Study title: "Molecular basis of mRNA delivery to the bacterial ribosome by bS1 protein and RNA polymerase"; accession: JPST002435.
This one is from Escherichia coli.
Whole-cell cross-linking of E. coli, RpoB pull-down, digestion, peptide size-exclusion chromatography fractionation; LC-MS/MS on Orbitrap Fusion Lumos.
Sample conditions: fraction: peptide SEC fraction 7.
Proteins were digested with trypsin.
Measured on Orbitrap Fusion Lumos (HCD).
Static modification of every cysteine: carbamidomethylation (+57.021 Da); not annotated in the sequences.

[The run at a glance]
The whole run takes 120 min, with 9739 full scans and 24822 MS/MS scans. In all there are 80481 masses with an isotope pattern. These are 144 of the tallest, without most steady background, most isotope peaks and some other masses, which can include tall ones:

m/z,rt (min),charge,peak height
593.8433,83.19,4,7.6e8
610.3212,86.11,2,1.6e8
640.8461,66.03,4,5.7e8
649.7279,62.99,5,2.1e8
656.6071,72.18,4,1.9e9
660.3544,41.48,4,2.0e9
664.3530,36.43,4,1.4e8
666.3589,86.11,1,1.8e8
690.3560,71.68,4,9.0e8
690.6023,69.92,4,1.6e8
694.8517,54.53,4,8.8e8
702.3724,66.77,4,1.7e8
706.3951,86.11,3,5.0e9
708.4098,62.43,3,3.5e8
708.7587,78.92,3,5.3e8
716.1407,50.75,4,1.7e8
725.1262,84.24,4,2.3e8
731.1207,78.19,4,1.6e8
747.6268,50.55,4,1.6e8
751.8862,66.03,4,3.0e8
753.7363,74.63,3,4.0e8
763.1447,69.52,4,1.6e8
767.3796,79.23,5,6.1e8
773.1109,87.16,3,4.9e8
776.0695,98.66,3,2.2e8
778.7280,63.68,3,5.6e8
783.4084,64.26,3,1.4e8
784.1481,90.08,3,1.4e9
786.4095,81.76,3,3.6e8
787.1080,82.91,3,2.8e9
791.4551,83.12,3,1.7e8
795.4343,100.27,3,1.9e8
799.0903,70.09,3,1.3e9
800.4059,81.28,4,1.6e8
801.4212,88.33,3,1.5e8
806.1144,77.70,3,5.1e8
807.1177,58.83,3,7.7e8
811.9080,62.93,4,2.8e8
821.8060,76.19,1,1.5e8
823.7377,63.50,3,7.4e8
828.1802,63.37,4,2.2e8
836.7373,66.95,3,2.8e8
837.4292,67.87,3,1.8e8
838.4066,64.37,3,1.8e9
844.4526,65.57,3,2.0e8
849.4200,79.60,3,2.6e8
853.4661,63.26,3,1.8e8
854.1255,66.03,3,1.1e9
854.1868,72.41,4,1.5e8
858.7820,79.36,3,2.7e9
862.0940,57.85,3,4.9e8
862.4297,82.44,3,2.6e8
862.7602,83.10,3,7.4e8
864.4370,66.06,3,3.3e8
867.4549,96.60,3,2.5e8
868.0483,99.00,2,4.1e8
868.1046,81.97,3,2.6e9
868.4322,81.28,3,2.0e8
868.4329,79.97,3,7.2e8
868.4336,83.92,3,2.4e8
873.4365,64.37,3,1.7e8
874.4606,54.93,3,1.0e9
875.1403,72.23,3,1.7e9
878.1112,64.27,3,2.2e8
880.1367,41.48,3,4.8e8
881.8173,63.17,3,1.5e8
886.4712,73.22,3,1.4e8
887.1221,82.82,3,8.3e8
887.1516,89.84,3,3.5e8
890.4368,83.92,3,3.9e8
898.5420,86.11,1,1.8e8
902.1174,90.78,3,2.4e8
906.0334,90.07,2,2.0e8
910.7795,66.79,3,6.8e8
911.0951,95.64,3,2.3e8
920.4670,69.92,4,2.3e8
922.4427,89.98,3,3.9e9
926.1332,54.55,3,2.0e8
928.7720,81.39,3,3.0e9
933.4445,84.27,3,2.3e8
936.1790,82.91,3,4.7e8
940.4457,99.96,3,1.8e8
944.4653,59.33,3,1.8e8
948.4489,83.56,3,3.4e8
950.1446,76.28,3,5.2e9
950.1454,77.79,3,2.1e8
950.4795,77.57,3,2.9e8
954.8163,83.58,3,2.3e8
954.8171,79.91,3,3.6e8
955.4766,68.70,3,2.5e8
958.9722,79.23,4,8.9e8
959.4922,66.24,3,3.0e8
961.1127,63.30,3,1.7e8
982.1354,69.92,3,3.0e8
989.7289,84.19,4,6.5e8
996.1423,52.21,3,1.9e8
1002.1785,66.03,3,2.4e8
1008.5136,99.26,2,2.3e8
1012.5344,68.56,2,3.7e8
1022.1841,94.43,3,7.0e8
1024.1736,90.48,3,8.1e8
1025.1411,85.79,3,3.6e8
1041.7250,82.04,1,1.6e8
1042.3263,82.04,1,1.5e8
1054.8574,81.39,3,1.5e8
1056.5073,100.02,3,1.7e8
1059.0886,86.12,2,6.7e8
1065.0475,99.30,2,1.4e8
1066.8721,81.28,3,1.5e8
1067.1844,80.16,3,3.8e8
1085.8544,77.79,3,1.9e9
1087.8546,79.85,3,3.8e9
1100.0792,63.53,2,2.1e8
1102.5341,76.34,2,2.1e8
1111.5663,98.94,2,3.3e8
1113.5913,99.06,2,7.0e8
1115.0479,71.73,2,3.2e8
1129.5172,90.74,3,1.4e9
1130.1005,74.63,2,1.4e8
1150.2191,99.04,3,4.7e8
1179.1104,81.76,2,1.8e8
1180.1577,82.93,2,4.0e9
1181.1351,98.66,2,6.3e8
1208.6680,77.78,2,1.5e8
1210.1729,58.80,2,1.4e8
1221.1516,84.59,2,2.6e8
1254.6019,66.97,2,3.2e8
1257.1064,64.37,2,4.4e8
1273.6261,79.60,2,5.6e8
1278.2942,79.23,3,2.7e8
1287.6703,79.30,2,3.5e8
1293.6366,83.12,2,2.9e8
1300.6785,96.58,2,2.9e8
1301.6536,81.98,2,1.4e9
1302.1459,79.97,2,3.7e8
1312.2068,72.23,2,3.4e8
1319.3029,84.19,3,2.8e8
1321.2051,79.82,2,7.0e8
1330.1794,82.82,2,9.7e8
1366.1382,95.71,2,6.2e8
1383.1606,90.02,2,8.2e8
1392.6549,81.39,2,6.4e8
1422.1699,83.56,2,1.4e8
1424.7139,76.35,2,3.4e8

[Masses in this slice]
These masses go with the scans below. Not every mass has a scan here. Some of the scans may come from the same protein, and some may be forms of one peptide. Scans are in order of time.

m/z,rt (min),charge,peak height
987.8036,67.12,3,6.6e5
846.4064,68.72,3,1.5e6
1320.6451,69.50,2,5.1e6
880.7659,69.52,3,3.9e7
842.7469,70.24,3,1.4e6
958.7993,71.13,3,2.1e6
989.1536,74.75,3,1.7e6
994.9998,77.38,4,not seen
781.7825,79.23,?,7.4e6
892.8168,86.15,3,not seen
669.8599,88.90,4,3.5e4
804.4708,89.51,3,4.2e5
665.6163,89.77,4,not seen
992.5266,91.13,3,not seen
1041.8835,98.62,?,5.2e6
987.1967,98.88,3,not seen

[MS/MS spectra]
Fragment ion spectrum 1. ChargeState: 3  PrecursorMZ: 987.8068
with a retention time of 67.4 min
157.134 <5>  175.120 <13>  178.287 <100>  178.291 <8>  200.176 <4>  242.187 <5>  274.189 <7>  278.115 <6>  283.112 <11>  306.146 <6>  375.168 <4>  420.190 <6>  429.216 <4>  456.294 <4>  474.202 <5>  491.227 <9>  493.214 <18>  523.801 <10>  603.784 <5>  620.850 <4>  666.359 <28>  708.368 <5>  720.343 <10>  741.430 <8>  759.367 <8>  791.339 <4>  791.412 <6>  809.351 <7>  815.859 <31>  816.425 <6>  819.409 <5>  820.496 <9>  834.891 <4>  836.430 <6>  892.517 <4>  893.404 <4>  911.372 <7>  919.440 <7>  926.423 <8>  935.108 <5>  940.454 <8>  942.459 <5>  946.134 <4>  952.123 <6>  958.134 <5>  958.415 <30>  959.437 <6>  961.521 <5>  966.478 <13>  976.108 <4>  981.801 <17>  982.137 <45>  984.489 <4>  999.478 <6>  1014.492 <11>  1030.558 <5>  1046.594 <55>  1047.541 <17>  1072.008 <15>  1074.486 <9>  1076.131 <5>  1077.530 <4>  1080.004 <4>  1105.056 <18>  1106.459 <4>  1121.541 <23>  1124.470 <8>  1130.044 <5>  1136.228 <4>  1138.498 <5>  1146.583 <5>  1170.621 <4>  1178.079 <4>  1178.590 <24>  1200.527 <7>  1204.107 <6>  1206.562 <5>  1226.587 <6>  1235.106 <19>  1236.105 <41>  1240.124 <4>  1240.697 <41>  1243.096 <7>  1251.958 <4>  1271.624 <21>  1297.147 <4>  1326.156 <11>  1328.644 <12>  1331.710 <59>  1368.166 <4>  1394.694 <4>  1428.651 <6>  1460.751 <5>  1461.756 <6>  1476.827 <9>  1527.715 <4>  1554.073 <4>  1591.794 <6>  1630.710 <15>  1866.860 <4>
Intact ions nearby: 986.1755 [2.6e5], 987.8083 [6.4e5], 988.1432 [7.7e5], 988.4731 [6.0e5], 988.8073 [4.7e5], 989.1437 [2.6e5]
Fragment ions: {"175.120": "y1", "306.146": "b3", "420.190": "b4", "474.202": "b5-NH3", "491.227": "b5", "620.850": "y11++", "816.425": "y7", "940.454": "y25+++", "961.521": "y17++", "966.478": "precursor-CH4SO+++", "981.801": "precursor-H2O+++", "982.137": "precursor-NH3+++", "1030.558": "y9", "1047.541": "y19++", "1105.056": "y20++", "1178.590": "y21++", "1204.107": "y22-CH4SO++", "1236.105": "y22++", "1240.697": "y11", "1271.624": "y23++", "1328.644": "y24++", "1476.827": "y13"}
Interpretation: AAYNADFDGDQM(+15.99)AVHVPLTLEAQLEAR (0.90)
From: DNA-directed RNA polymerase subunit beta' (rpoC, P0A8T8)

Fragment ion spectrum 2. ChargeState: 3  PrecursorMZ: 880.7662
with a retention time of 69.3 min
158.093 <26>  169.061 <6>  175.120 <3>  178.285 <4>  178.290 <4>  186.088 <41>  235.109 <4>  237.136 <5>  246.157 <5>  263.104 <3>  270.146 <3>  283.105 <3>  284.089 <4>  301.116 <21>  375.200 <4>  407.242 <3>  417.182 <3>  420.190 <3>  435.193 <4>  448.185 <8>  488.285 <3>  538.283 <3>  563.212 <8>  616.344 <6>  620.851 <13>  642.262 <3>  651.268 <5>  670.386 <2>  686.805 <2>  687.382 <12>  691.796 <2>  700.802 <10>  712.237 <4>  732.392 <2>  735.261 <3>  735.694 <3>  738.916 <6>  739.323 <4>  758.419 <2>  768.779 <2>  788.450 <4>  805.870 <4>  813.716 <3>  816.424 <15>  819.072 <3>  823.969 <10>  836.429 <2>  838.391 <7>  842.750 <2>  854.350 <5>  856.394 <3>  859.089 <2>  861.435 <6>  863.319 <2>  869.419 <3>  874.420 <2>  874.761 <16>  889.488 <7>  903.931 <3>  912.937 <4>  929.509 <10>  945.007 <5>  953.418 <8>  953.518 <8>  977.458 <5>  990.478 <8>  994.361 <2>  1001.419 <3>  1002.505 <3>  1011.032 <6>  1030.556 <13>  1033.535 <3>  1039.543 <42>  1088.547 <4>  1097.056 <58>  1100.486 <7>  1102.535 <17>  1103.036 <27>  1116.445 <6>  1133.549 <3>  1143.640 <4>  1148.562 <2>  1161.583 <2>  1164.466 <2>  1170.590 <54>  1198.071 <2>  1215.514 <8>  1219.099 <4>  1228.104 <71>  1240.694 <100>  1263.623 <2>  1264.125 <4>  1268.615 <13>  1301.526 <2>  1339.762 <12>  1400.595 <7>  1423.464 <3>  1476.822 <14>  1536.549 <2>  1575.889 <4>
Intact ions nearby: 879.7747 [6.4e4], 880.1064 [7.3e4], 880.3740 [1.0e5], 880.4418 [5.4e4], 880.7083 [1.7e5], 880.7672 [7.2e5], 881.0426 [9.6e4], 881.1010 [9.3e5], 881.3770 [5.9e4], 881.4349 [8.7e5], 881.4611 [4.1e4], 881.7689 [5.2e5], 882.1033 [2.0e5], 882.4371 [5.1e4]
Compared with scan 1, this peptide measures about 321.12 Da lighter. Shared peaks include that scan's y1, y7, y9, y11, y11++ and y13.
Fragment ions: {"158.093": "a2", "169.061": "b2-NH3", "175.120": "y1", "186.088": "b2", "235.109": "internal DF-CO", "237.136": "internal VH", "246.157": "y2", "263.104": "internal DF", "283.105": "b3-H2O", "284.089": "b3-NH3", "301.116": "b3", "375.200": "y3", "407.242": "internal AVHV", "420.190": "a4", "448.185": "b4", "488.285": "y4", "563.212": "b5", "616.344": "y5", "620.851": "y11++", "642.262": "b12-H2O++", "651.268": "b12++", "670.386": "y12++", "687.382": "y6", "691.796": "b13-H2O++", "700.802": "b13++", "735.261": "b7", "738.916": "y13++", "788.450": "y14++", "805.870": "b15++", "816.424": "y7", "819.072": "y22+++", "823.969": "y15++", "842.750": "y23+++", "856.394": "b16++", "863.319": "b8", "874.761": "precursor-H2O+++", "889.488": "y16++", "903.931": "b17-H2O++", "912.937": "b17++", "929.509": "y8", "945.007": "y17-NH3++", "953.518": "y17++", "977.458": "b18++", "994.361": "b9", "1011.032": "y18++", "1030.556": "y9", "1039.543": "y19++", "1088.547": "y20-NH3++", "1097.056": "y20++", "1133.549": "b21++", "1143.640": "y10", "1161.583": "y21-H2O++", "1164.466": "b11", "1170.590": "y21++", "1198.071": "b22++", "1219.099": "y22-H2O++", "1228.104": "y22++", "1240.694": "y11", "1263.623": "y23++", "1264.125": "y23++ M+1", "1301.526": "b12", "1339.762": "y12", "1400.595": "b13", "1476.822": "y13", "1575.889": "y14"}
Interpretation: NADFDGDQMAVHVPLTLEAQLEAR (0.99)
From: DNA-directed RNA polymerase subunit beta' (rpoC, P0A8T8)

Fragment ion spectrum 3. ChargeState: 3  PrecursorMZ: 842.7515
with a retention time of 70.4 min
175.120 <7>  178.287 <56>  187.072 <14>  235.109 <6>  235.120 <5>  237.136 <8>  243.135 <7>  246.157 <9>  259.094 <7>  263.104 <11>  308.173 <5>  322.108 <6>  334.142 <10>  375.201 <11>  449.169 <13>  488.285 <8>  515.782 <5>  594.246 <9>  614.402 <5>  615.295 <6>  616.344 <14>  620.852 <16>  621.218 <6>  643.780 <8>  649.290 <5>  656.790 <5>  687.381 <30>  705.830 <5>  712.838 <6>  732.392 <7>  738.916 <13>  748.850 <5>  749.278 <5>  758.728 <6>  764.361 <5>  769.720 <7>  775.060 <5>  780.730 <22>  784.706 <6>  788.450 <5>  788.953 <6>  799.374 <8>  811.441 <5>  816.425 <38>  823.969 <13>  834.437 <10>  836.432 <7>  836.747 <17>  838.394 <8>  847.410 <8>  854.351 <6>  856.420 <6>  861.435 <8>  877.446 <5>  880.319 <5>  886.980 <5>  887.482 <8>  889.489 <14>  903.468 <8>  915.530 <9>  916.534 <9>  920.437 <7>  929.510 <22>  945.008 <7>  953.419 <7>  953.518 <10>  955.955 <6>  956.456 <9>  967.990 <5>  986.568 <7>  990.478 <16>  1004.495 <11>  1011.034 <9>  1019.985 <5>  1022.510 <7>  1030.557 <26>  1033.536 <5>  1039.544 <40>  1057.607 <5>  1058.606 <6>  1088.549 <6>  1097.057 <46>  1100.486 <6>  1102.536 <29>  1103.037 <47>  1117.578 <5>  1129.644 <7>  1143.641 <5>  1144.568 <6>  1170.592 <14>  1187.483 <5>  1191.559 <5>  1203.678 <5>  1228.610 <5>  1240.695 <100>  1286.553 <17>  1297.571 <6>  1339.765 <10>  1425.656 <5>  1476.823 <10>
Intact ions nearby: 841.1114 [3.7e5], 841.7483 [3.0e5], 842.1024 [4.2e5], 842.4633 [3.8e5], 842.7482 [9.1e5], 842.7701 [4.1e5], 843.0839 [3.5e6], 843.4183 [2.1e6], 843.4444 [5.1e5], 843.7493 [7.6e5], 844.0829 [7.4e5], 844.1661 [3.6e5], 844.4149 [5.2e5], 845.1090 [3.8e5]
Against scan 2, this peptide measures about 114.04 Da lighter. Shared peaks include that scan's y14++, y15++, y16++, y17++, y18++, y19++, y20++ and y21++. Shifted by that mass: that scan's b3 to 187.072 (b2 here), b4 to 334.142 (b3 here), b5 to 449.169 (b4 here), b7 to 621.218 (b6 here), b8 to 749.278 (b7 here).
Fragment ions: {"175.120": "y1", "187.072": "b2", "235.109": "internal DF-CO", "237.136": "internal VH", "243.135": "internal LE", "246.157": "y2", "263.104": "internal DF", "308.173": "internal AVH", "334.142": "b3", "375.201": "y3", "449.169": "b4", "488.285": "y4", "515.782": "y9++", "594.246": "b11++", "616.344": "y5", "620.852": "y11++", "621.218": "b6", "643.780": "b12++", "687.381": "y6", "738.916": "y13++", "748.850": "b14++", "749.278": "b7", "780.730": "y21+++", "788.450": "y14++", "788.953": "y14++ M+1", "799.374": "b15++", "816.425": "y7", "823.969": "y15++", "836.747": "precursor-H2O+++", "847.410": "b16-NH3++", "880.319": "b8", "889.489": "y16++", "920.437": "b17++", "929.510": "y8", "945.008": "y17-NH3++", "953.518": "y17++", "955.955": "b18++", "956.456": "b18++ M+1", "1011.034": "y18++", "1019.985": "b19++", "1030.557": "y9", "1039.544": "y19++", "1088.549": "y20-NH3++", "1097.057": "y20++", "1143.641": "y10", "1170.592": "y21++", "1187.483": "b11", "1240.695": "y11", "1286.553": "b12", "1339.765": "y12", "1476.823": "y13"}
Interpretation: ADFDGDQMAVHVPLTLEAQLEAR (0.99)
From: DNA-directed RNA polymerase subunit beta' (rpoC, P0A8T8)

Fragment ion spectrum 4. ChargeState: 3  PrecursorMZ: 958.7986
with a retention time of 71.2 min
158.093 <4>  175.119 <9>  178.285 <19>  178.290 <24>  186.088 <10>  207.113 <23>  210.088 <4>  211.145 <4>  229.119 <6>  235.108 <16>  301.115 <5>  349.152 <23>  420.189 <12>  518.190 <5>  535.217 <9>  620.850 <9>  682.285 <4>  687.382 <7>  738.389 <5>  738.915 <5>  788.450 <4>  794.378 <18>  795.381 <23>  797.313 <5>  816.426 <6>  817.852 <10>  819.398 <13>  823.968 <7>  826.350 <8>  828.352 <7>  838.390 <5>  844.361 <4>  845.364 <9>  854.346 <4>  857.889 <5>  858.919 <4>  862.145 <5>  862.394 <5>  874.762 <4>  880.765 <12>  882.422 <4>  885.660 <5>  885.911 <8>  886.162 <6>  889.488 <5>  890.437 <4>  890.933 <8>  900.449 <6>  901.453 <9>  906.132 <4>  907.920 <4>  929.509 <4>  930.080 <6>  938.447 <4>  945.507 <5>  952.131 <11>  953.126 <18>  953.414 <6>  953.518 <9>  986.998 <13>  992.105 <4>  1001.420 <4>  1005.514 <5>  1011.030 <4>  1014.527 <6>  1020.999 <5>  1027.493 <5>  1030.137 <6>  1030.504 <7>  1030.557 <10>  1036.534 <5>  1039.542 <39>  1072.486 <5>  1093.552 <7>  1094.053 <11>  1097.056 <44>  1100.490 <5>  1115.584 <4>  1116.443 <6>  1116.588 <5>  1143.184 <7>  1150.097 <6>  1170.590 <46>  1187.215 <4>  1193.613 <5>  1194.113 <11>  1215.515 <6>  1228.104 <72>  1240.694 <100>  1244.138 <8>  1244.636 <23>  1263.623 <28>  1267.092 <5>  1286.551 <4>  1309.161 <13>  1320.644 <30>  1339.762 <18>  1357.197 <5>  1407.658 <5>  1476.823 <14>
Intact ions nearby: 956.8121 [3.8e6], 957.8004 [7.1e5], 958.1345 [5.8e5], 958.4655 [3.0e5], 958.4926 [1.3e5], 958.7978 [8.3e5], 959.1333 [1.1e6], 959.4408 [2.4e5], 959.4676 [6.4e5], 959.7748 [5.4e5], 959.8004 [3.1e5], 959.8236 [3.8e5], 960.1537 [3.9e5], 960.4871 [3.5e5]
Against scan 2, this peptide measures about 234.10 Da heavier. The peaks in common include scan 2's y16++, y17++, y18++, y19++, y20++, y21++, y22++ and y23++. Moved by the same mass, divided by the ion's charge: that scan's b2 to 420.189 (b4 here), b3 to 535.217 (b5 here), b4 to 682.285 (b6 here), b5 to 797.313 (b7 here), b13++ to 817.852 (b15++ here).
Fragment ions: {"158.093": "y1-NH3", "175.119": "y1", "186.088": "internal NA", "207.113": "a2", "211.145": "internal PL", "235.108": "b2", "301.115": "internal NAD", "349.152": "b3", "420.189": "b4", "518.190": "b5-NH3", "535.217": "b5", "620.850": "y11++", "682.285": "b6", "687.382": "y6", "738.915": "y13++", "788.450": "y14++", "797.313": "b7", "816.426": "y7", "817.852": "b15++", "823.968": "y15++", "880.765": "y24+++", "889.488": "y16++", "929.509": "y8", "953.126": "precursor-NH3+++", "953.518": "y17++", "1011.030": "y18++", "1030.557": "y9", "1039.542": "y19++", "1097.056": "y20++", "1170.590": "y21++", "1228.104": "y22++", "1240.694": "y11", "1263.623": "y23++", "1320.644": "y24++", "1339.762": "y12", "1476.823": "y13"}
Interpretation: AYNADFDGDQMAVHVPLTLEAQLEAR (0.99)
From: DNA-directed RNA polymerase subunit beta' (rpoC, P0A8T8)

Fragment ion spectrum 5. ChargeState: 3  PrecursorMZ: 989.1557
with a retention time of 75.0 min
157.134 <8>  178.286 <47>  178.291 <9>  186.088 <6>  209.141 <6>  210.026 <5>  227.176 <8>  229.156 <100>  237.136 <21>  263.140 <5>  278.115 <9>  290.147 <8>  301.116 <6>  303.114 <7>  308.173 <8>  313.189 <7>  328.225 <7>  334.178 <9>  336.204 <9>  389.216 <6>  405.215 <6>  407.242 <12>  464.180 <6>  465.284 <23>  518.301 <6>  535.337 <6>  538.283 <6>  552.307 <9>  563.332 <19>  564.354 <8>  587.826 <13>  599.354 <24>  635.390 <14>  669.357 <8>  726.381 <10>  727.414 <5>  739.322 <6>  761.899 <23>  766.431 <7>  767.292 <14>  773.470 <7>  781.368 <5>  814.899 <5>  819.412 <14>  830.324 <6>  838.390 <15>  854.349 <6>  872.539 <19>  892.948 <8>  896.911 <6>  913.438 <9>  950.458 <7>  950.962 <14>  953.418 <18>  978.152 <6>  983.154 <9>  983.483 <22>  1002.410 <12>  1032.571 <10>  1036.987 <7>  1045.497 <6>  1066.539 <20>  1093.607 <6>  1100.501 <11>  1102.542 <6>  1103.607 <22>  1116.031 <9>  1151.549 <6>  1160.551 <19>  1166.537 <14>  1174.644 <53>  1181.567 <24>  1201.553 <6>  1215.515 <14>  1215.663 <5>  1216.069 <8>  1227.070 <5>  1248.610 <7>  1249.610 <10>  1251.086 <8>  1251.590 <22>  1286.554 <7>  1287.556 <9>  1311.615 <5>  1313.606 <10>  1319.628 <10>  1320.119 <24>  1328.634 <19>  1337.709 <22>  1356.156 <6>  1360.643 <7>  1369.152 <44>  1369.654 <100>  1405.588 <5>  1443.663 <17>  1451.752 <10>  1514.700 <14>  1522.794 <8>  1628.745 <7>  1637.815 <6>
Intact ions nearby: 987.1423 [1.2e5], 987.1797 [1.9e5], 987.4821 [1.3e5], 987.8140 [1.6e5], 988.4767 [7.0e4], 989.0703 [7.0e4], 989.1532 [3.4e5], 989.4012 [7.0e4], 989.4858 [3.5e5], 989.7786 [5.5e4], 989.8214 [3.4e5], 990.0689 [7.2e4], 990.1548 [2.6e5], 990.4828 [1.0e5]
Fragment ions: {"157.134": "a2", "186.088": "internal NA", "209.141": "internal VH-CO", "229.156": "y2", "237.136": "internal VH", "278.115": "internal YN", "301.116": "internal NAD", "303.114": "internal CAA", "308.173": "internal AVH", "313.189": "b3", "328.225": "y3", "336.204": "internal VHV", "407.242": "internal AVHV", "464.180": "internal YNAD", "465.284": "y4", "535.337": "a5", "552.307": "b10++", "563.332": "b5", "564.354": "y5", "587.826": "b11++", "635.390": "y6", "669.357": "b12++", "726.381": "b13++", "761.899": "b14++", "766.431": "y7", "773.470": "b7", "819.412": "b15++", "872.539": "b8", "892.948": "b16++", "950.458": "b17++", "950.962": "b17++ M+1", "983.154": "precursor-H2O+++", "983.483": "precursor-NH3+++", "1032.571": "b9", "1066.539": "y10", "1103.607": "b10", "1174.644": "b11", "1181.567": "y11", "1201.553": "b22++", "1251.086": "b23++", "1311.615": "y12-NH3", "1319.628": "b24++", "1320.119": "b24++ M+1", "1328.634": "y12", "1337.709": "b12", "1360.643": "b25-NH3++", "1369.152": "b25++", "1369.654": "b25++ M+1", "1443.663": "y13", "1451.752": "b13", "1514.700": "y14", "1522.794": "b14", "1628.745": "y15", "1637.815": "b15"}
Interpretation: AIQLHPLVCAAYNADFDGDQMAVHVPL (0.99)
From: DNA-directed RNA polymerase subunit beta' (rpoC, P0A8T8)

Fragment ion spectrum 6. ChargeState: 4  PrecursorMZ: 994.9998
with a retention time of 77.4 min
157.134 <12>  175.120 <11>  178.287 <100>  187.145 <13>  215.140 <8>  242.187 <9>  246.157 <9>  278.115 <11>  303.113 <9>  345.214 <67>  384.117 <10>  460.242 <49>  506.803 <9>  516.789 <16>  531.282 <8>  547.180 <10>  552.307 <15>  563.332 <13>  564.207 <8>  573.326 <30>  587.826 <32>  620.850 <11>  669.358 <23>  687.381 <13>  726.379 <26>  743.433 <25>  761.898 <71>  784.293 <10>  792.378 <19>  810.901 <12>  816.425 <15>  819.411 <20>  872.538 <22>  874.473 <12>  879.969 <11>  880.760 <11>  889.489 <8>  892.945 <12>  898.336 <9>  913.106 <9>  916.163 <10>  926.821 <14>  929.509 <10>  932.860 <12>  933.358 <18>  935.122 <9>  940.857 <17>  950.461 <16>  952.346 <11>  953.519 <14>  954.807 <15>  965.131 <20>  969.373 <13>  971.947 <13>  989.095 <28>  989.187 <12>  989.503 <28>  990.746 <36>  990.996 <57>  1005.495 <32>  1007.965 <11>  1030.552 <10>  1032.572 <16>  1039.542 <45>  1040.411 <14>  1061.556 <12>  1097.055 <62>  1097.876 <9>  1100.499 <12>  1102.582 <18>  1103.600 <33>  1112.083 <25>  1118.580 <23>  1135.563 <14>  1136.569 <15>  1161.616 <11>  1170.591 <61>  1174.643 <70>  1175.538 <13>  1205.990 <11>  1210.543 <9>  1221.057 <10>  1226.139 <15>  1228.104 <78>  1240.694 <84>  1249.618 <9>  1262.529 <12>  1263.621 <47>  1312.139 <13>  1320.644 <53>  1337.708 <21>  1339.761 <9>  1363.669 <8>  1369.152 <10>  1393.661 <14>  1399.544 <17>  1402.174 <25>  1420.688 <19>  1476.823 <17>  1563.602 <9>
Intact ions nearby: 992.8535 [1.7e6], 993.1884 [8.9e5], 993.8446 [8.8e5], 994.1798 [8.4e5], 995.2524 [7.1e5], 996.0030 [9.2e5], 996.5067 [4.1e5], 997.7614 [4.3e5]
Compared with scan 5, the neutral mass is about 1011.52 Da heavier. The peaks in common include scan 5's b12, b12++, b13++, b14++, b15++, b16++, b17++ and b25++. Shifted by that mass: scan 5's y2 to 1240.694 (y11 here), y3 to 1339.761 (y12 here), y4 to 1476.823 (y13 here).
Fragment ions: {"157.134": "a2", "175.120": "y1", "187.145": "internal LT-CO", "215.140": "internal LT", "246.157": "y2", "278.115": "internal YN", "303.113": "internal CAA", "516.789": "b9++", "552.307": "b10++", "563.332": "b5", "587.826": "b11++", "620.850": "y11++", "669.358": "b12++", "687.381": "y6", "726.379": "b13++", "761.898": "b14++", "810.901": "b15-NH3++", "816.425": "y7", "819.411": "b15++", "872.538": "b8", "880.760": "y24+++", "889.489": "y16++", "892.945": "b16++", "913.106": "b25+++", "929.509": "y8", "935.122": "y25+++", "950.461": "b17++", "953.519": "y17++", "990.746": "precursor-NH3++++", "990.996": "precursor-NH3++++ M+1", "1030.552": "y9", "1032.572": "b9", "1039.542": "y19++", "1097.055": "y20++", "1103.600": "b10", "1170.591": "y21++", "1174.643": "b11", "1228.104": "y22++", "1240.694": "y11", "1263.621": "y23++", "1312.139": "y24-NH3++", "1320.644": "y24++", "1337.708": "b12", "1339.761": "y12", "1369.152": "b25++", "1393.661": "y25-NH3++", "1402.174": "y25++", "1476.823": "y13"}
Interpretation: AIQLHPLVCAAYNADFDGDQMAVHVPLTLEAQLEAR (0.99)
From: DNA-directed RNA polymerase subunit beta' (rpoC, P0A8T8)

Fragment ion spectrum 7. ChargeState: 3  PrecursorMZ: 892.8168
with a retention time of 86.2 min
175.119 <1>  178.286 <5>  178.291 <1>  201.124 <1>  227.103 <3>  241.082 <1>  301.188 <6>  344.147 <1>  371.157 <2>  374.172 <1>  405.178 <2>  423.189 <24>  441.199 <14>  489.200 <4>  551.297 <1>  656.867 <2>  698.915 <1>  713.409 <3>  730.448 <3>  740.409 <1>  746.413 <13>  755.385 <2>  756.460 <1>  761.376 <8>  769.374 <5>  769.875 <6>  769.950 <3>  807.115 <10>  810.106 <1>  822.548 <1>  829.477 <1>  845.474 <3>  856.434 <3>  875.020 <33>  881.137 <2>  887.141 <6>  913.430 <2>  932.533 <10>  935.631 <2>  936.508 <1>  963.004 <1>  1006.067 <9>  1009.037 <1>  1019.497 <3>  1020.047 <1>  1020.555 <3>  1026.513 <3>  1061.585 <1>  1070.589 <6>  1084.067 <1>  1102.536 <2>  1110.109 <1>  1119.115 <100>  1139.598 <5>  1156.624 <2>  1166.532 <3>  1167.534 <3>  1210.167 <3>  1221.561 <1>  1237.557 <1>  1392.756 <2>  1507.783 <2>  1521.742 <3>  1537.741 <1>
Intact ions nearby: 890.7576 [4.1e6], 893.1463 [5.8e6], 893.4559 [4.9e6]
Fragment ions: {"175.119": "y1", "551.297": "y5", "698.915": "b13++", "755.385": "y7", "822.548": "b8", "856.434": "y8", "935.631": "b9", "1019.497": "y9", "1102.536": "y10-CH4SO", "1166.532": "y10", "1167.534": "y10 M+1"}
Interpretation: ILGLKPTVIFADQIM(+15.99)YTGFAYAAR isolated at M+1 (0.90)
From: DNA-directed RNA polymerase subunit beta' (rpoC, P0A8T8)

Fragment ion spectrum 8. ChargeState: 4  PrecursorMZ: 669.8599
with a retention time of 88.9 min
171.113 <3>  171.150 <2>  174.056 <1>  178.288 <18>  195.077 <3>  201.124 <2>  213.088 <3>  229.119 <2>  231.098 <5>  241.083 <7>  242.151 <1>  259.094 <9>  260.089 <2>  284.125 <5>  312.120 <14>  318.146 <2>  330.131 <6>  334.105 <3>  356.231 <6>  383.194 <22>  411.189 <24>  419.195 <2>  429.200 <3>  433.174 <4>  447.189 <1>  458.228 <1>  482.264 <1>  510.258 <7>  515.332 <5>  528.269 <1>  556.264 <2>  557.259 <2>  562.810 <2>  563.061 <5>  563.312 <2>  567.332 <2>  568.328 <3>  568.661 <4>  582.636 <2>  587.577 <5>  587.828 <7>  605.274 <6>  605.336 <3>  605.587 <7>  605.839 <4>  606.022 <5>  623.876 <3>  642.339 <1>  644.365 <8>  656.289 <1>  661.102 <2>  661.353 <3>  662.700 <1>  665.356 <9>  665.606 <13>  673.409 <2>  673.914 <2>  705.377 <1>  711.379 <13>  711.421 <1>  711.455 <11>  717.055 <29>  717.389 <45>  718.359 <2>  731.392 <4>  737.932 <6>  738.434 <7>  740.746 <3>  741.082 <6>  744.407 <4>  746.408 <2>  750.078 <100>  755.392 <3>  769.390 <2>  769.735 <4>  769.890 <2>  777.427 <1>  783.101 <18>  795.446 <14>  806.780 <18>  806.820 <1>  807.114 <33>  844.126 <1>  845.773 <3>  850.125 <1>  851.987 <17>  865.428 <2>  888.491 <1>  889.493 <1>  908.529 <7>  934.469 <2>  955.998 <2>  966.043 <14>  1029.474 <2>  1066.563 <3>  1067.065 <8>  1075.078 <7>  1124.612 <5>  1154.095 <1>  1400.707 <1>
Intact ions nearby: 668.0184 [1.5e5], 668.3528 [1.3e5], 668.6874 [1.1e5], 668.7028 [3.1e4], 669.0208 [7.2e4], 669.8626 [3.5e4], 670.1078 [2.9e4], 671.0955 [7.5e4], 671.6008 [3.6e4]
Fragment ions: {"171.113": "internal AV", "201.124": "internal DI-CO", "229.119": "internal DI", "231.098": "a2", "241.083": "b2-H2O", "259.094": "b2", "312.120": "b3-H2O", "318.146": "internal VW(+31.99)", "330.131": "b3", "334.105": "internal W(+31.99)D", "356.231": "y6++", "411.189": "b4-H2O", "429.200": "b4", "433.174": "internal VW(+31.99)D", "447.189": "internal W(+31.99)DI", "510.258": "b5-H2O", "515.332": "y4", "528.269": "b5", "567.332": "y9++", "568.328": "y14+++", "568.661": "y14+++ M+1", "587.577": "y19++++", "587.828": "y19++++ M+1", "605.336": "y20++++", "605.587": "y20++++ M+1", "605.839": "y20++++ M+2", "606.022": "y15+++", "623.876": "y10++", "644.365": "y16+++", "665.356": "precursor-H2O++++", "665.606": "precursor-NH3++++", "673.409": "y11++", "673.914": "y11++ M+1", "711.455": "y6", "717.055": "y17+++", "717.389": "y17+++ M+1", "737.932": "y12++", "738.434": "y12++ M+1", "750.078": "y18+++", "783.101": "y19+++", "795.446": "y13++", "806.780": "y20+++", "807.114": "y20+++ M+1", "851.987": "y14++", "908.529": "y15++", "966.043": "y16++", "1066.563": "y17-NH3++", "1067.065": "y17-NH3++ M+1", "1075.078": "y17++", "1124.612": "y18++"}
Interpretation: EEAVVW(+31.99)DILDEVIREHPVLLNR (0.90)
From: DNA-directed RNA polymerase subunit beta' (rpoC, P0A8T8)

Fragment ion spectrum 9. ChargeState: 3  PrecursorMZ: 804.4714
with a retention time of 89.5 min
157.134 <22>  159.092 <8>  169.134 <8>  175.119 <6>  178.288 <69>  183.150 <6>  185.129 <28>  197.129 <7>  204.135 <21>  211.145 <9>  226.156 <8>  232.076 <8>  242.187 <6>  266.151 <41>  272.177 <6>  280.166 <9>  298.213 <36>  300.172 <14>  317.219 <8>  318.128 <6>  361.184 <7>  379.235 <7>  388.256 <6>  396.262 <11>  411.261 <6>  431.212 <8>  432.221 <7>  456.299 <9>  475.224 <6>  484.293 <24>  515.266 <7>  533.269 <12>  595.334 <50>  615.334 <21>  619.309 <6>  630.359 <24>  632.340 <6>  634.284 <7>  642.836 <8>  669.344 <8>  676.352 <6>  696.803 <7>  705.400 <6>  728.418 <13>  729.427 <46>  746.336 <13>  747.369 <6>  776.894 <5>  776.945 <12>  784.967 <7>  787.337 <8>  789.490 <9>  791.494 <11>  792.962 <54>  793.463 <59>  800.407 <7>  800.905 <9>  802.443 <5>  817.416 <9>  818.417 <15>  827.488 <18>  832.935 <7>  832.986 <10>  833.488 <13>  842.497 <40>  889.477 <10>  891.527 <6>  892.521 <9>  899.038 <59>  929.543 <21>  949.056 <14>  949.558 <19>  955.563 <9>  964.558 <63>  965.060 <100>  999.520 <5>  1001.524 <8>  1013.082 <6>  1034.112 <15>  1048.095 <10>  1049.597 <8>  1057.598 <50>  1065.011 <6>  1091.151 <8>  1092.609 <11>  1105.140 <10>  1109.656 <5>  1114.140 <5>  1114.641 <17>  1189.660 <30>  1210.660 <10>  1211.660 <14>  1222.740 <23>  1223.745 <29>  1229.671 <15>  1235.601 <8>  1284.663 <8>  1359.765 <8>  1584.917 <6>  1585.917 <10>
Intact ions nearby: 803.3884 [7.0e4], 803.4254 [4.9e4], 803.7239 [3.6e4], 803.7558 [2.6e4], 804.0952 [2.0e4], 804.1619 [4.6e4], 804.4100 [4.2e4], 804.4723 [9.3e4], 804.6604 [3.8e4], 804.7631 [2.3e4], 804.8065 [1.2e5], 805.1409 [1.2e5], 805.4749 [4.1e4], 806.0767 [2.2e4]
Fragment ions: {"157.134": "a2", "159.092": "imm W", "169.134": "internal VP-CO", "183.150": "internal LP-CO", "185.129": "b2", "197.129": "internal VP", "204.135": "y2", "211.145": "internal LP", "226.156": "internal PK", "272.177": "internal LW-CO", "298.213": "b3", "300.172": "internal LW", "317.219": "y3", "318.128": "internal WM", "388.256": "y4", "396.262": "internal PKGL", "431.212": "internal LWM", "456.299": "a4", "484.293": "b4", "595.334": "y11++", "615.334": "b5", "630.359": "y6", "705.400": "y19+++", "728.418": "b6", "729.427": "y7", "792.962": "y15++", "793.463": "y15++ M+1", "827.488": "b7", "832.986": "b15-H2O++", "833.488": "b15-H2O++ M+1", "891.527": "b16++", "899.038": "y17++", "929.543": "y9", "964.558": "y18++", "965.060": "y18++ M+1", "1048.095": "b19++", "1057.598": "y19++", "1092.609": "y10", "1105.140": "y20-H2O++", "1109.656": "b10", "1114.140": "y20++", "1189.660": "y11", "1222.740": "b11", "1223.745": "b11 M+1", "1359.765": "y13", "1584.917": "y15", "1585.917": "y15 M+1"}
Interpretation: AILWMIVPKGLPYSIVNQALGK (0.99)
From: DNA-directed RNA polymerase subunit beta' (rpoC, P0A8T8)

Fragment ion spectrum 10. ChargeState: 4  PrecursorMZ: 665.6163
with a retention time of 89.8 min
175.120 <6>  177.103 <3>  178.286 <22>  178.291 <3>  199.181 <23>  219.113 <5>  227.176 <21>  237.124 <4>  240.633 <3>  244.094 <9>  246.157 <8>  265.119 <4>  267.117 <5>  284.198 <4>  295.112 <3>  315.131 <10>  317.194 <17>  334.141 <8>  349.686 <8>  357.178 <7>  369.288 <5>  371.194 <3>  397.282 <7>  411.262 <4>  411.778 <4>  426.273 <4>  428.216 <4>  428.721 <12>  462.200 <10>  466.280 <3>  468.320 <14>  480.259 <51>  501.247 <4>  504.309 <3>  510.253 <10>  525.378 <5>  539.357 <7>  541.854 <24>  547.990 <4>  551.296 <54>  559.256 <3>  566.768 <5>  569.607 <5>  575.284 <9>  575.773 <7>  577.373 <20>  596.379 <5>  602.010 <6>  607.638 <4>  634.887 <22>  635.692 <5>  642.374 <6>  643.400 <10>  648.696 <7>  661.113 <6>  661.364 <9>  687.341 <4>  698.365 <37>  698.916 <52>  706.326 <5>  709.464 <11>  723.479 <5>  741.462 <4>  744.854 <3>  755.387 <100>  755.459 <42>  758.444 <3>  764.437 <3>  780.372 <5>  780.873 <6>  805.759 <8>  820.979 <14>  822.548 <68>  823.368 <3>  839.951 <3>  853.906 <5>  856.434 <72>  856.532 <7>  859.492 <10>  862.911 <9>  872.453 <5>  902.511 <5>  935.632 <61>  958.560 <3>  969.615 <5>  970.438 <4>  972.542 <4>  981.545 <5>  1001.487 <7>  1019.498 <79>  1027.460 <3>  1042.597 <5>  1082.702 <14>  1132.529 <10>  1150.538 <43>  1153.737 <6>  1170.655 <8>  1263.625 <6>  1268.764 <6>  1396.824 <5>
Fragment ions: {"175.120": "y1", "199.181": "a2", "219.113": "internal FA", "227.176": "b2", "237.124": "internal YT-CO", "240.633": "y4++", "244.094": "internal DQ", "246.157": "y2", "265.119": "internal YT", "267.117": "internal MY-CO", "284.198": "b3", "295.112": "internal MY", "315.131": "internal ADQ", "317.194": "y3", "334.141": "internal FAD", "349.686": "y6++", "357.178": "internal DQI", "369.288": "a4", "397.282": "b4", "411.262": "internal PTVI", "411.778": "b8++", "426.273": "internal KPTV", "428.216": "internal ADQI", "428.721": "y8++", "462.200": "internal FADQ", "468.320": "b9++", "480.259": "y4", "501.247": "y9-H2O++", "510.253": "y9++", "525.378": "b5", "541.854": "b10++", "551.296": "y5", "566.768": "y10-H2O++", "575.773": "y10++", "577.373": "b11++", "634.887": "b12++", "661.113": "precursor-H2O++++", "661.364": "precursor-NH3++++", "687.341": "y12-H2O++", "698.365": "y6", "698.916": "b13++", "723.479": "b7", "744.854": "y13-H2O++", "755.387": "y7", "755.459": "b14++", "780.372": "y14-H2O++", "780.873": "y14-H2O++ M+1", "820.979": "b15++", "822.548": "b8", "853.906": "y15-H2O++", "856.434": "y8", "862.911": "y15++", "902.511": "b16++", "935.632": "b9", "972.542": "b18-H2O++", "981.545": "b18++", "1001.487": "y9-H2O", "1019.498": "y9", "1082.702": "b10", "1132.529": "y10-H2O", "1150.538": "y10", "1153.737": "b11", "1263.625": "y11", "1268.764": "b12", "1396.824": "b13"}
Interpretation: ILGLKPTVIFADQIMYTGFAYAAR (0.99)
From: DNA-directed RNA polymerase subunit beta' (rpoC, P0A8T8)

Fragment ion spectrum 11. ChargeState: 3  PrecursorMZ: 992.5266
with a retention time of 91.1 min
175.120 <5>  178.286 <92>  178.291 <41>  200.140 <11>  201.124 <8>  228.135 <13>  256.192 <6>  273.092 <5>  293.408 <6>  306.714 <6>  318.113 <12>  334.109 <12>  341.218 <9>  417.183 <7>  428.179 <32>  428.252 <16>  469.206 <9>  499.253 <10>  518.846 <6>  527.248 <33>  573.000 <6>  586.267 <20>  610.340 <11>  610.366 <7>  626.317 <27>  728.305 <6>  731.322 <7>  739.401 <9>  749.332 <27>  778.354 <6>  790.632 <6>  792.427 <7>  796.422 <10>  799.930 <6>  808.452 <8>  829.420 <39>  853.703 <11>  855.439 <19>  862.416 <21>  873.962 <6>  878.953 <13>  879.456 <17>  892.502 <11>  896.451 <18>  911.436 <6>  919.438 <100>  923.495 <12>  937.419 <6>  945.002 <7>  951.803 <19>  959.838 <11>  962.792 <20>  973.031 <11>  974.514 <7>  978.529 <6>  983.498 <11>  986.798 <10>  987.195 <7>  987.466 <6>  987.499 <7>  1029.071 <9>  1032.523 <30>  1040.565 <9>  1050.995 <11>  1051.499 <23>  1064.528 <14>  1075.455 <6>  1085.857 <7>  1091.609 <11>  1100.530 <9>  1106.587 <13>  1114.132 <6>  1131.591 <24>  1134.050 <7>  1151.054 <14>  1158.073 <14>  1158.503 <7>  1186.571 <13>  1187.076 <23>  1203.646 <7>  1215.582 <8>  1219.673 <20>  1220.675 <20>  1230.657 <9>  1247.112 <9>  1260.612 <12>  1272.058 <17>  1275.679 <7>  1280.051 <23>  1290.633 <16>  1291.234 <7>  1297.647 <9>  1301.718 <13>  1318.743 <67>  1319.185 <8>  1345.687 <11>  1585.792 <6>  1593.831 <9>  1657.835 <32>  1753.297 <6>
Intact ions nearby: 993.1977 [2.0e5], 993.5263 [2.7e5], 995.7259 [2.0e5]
Fragment ions: {"175.120": "y1", "200.140": "a2", "228.135": "b2", "341.218": "b3", "428.179": "internal PSQD", "428.252": "b4", "469.206": "internal PANGE", "527.248": "internal PSQDV", "586.267": "y4", "626.317": "internal PSQDVV", "731.322": "y5-H2O", "749.332": "y5", "829.420": "y14++", "855.439": "y7-CH4SO", "862.416": "y6", "878.953": "y15++", "879.456": "y15++ M+1", "896.451": "b9", "919.438": "y7", "1032.523": "y8", "1040.565": "y18++", "1106.587": "b11", "1131.591": "y9", "1219.673": "b12", "1220.675": "b12 M+1", "1230.657": "y10", "1301.718": "b13-NH3", "1318.743": "b13", "1345.687": "y11", "1593.831": "y14-CH4SO", "1657.835": "y14"}
Interpretation: NILSPANGEPIIVPSQDVVLGLYYM(+15.99)TR (0.99)
From: DNA-directed RNA polymerase subunit beta' (rpoC, P0A8T8)

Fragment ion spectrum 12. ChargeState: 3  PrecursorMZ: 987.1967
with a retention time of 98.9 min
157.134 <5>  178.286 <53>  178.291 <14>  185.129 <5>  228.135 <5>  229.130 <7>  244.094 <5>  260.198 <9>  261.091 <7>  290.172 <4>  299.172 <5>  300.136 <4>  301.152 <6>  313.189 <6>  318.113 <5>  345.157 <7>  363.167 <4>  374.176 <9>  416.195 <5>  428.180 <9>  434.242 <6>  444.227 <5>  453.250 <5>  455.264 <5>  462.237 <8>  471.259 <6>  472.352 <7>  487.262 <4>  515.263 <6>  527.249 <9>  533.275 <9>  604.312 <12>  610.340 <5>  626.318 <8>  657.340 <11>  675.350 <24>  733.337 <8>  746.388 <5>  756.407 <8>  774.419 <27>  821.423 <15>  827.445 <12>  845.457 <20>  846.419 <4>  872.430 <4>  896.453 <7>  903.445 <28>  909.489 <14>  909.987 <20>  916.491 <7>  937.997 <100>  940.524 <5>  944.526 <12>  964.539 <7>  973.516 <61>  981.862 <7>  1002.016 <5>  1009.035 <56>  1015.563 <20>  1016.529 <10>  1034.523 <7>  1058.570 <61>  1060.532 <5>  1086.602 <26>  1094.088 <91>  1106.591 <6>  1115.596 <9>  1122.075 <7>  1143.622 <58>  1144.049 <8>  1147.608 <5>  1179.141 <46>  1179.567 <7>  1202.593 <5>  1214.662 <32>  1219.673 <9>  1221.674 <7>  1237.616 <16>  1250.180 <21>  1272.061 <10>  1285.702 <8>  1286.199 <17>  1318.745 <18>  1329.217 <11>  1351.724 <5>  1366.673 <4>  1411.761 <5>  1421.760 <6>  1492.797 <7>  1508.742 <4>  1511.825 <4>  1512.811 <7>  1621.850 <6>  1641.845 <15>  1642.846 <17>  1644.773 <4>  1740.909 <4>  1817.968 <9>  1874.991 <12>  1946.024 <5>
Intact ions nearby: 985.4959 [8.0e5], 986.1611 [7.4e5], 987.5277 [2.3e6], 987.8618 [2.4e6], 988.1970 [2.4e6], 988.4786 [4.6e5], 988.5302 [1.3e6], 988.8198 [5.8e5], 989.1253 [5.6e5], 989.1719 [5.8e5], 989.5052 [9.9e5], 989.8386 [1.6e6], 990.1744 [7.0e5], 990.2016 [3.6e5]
Relative to scan 11, this peptide measures about 15.99 Da lighter. Shared peaks include scan 11's b2, b9, b11, b12 and b13. Shifted by that mass: that scan's y5 to 733.337, y6 to 846.419, y7 to 903.445, y8 to 1016.529, y9 to 1115.596.
Fragment ions: {"228.135": "b2", "733.337": "y5", "821.423": "y14++", "846.419": "y6", "896.453": "b9", "903.445": "y7", "1016.529": "y8", "1106.591": "b11", "1115.596": "y9", "1214.662": "y10", "1219.673": "b12", "1318.745": "b13", "1641.845": "y14", "1642.846": "y14 M+1", "1740.909": "y15"}
Interpretation: NILSPANGEPIIVPSQDVVLGLYYMTR (0.90)
From: DNA-directed RNA polymerase subunit beta' (rpoC, P0A8T8)

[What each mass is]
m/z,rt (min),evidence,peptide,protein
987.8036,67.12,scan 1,AAYNADFDGDQM(+15.99)AVHVPLTLEAQLEAR,rpoC
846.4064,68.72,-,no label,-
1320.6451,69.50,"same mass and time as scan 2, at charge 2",NADFDGDQMAVHVPLTLEAQLEAR,rpoC
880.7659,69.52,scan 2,NADFDGDQMAVHVPLTLEAQLEAR,rpoC
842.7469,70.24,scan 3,ADFDGDQMAVHVPLTLEAQLEAR,rpoC
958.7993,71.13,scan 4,AYNADFDGDQMAVHVPLTLEAQLEAR,rpoC
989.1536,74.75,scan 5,AIQLHPLVCAAYNADFDGDQMAVHVPL,rpoC
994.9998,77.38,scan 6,AIQLHPLVCAAYNADFDGDQMAVHVPLTLEAQLEAR,rpoC
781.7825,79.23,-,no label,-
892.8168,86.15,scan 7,ILGLKPTVIFADQIM(+15.99)YTGFAYAAR isolated at M+1,rpoC
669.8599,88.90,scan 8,EEAVVW(+31.99)DILDEVIREHPVLLNR,rpoC
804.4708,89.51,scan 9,AILWMIVPKGLPYSIVNQALGK,rpoC
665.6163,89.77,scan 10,ILGLKPTVIFADQIMYTGFAYAAR,rpoC
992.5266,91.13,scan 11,NILSPANGEPIIVPSQDVVLGLYYM(+15.99)TR,rpoC
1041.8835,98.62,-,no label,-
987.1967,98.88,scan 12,NILSPANGEPIIVPSQDVVLGLYYMTR,rpoC

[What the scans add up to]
- Scans 1, 2, 3, 4, 5, 6, 7, 8, 9, 10, 11 and 12: 10 peptides of DNA-directed RNA polymerase subunit beta' (rpoC, P0A8T8). These scans cover residues 404-425, 446-481, 489-515, 577-598 and 611-634 of its 1407 residues.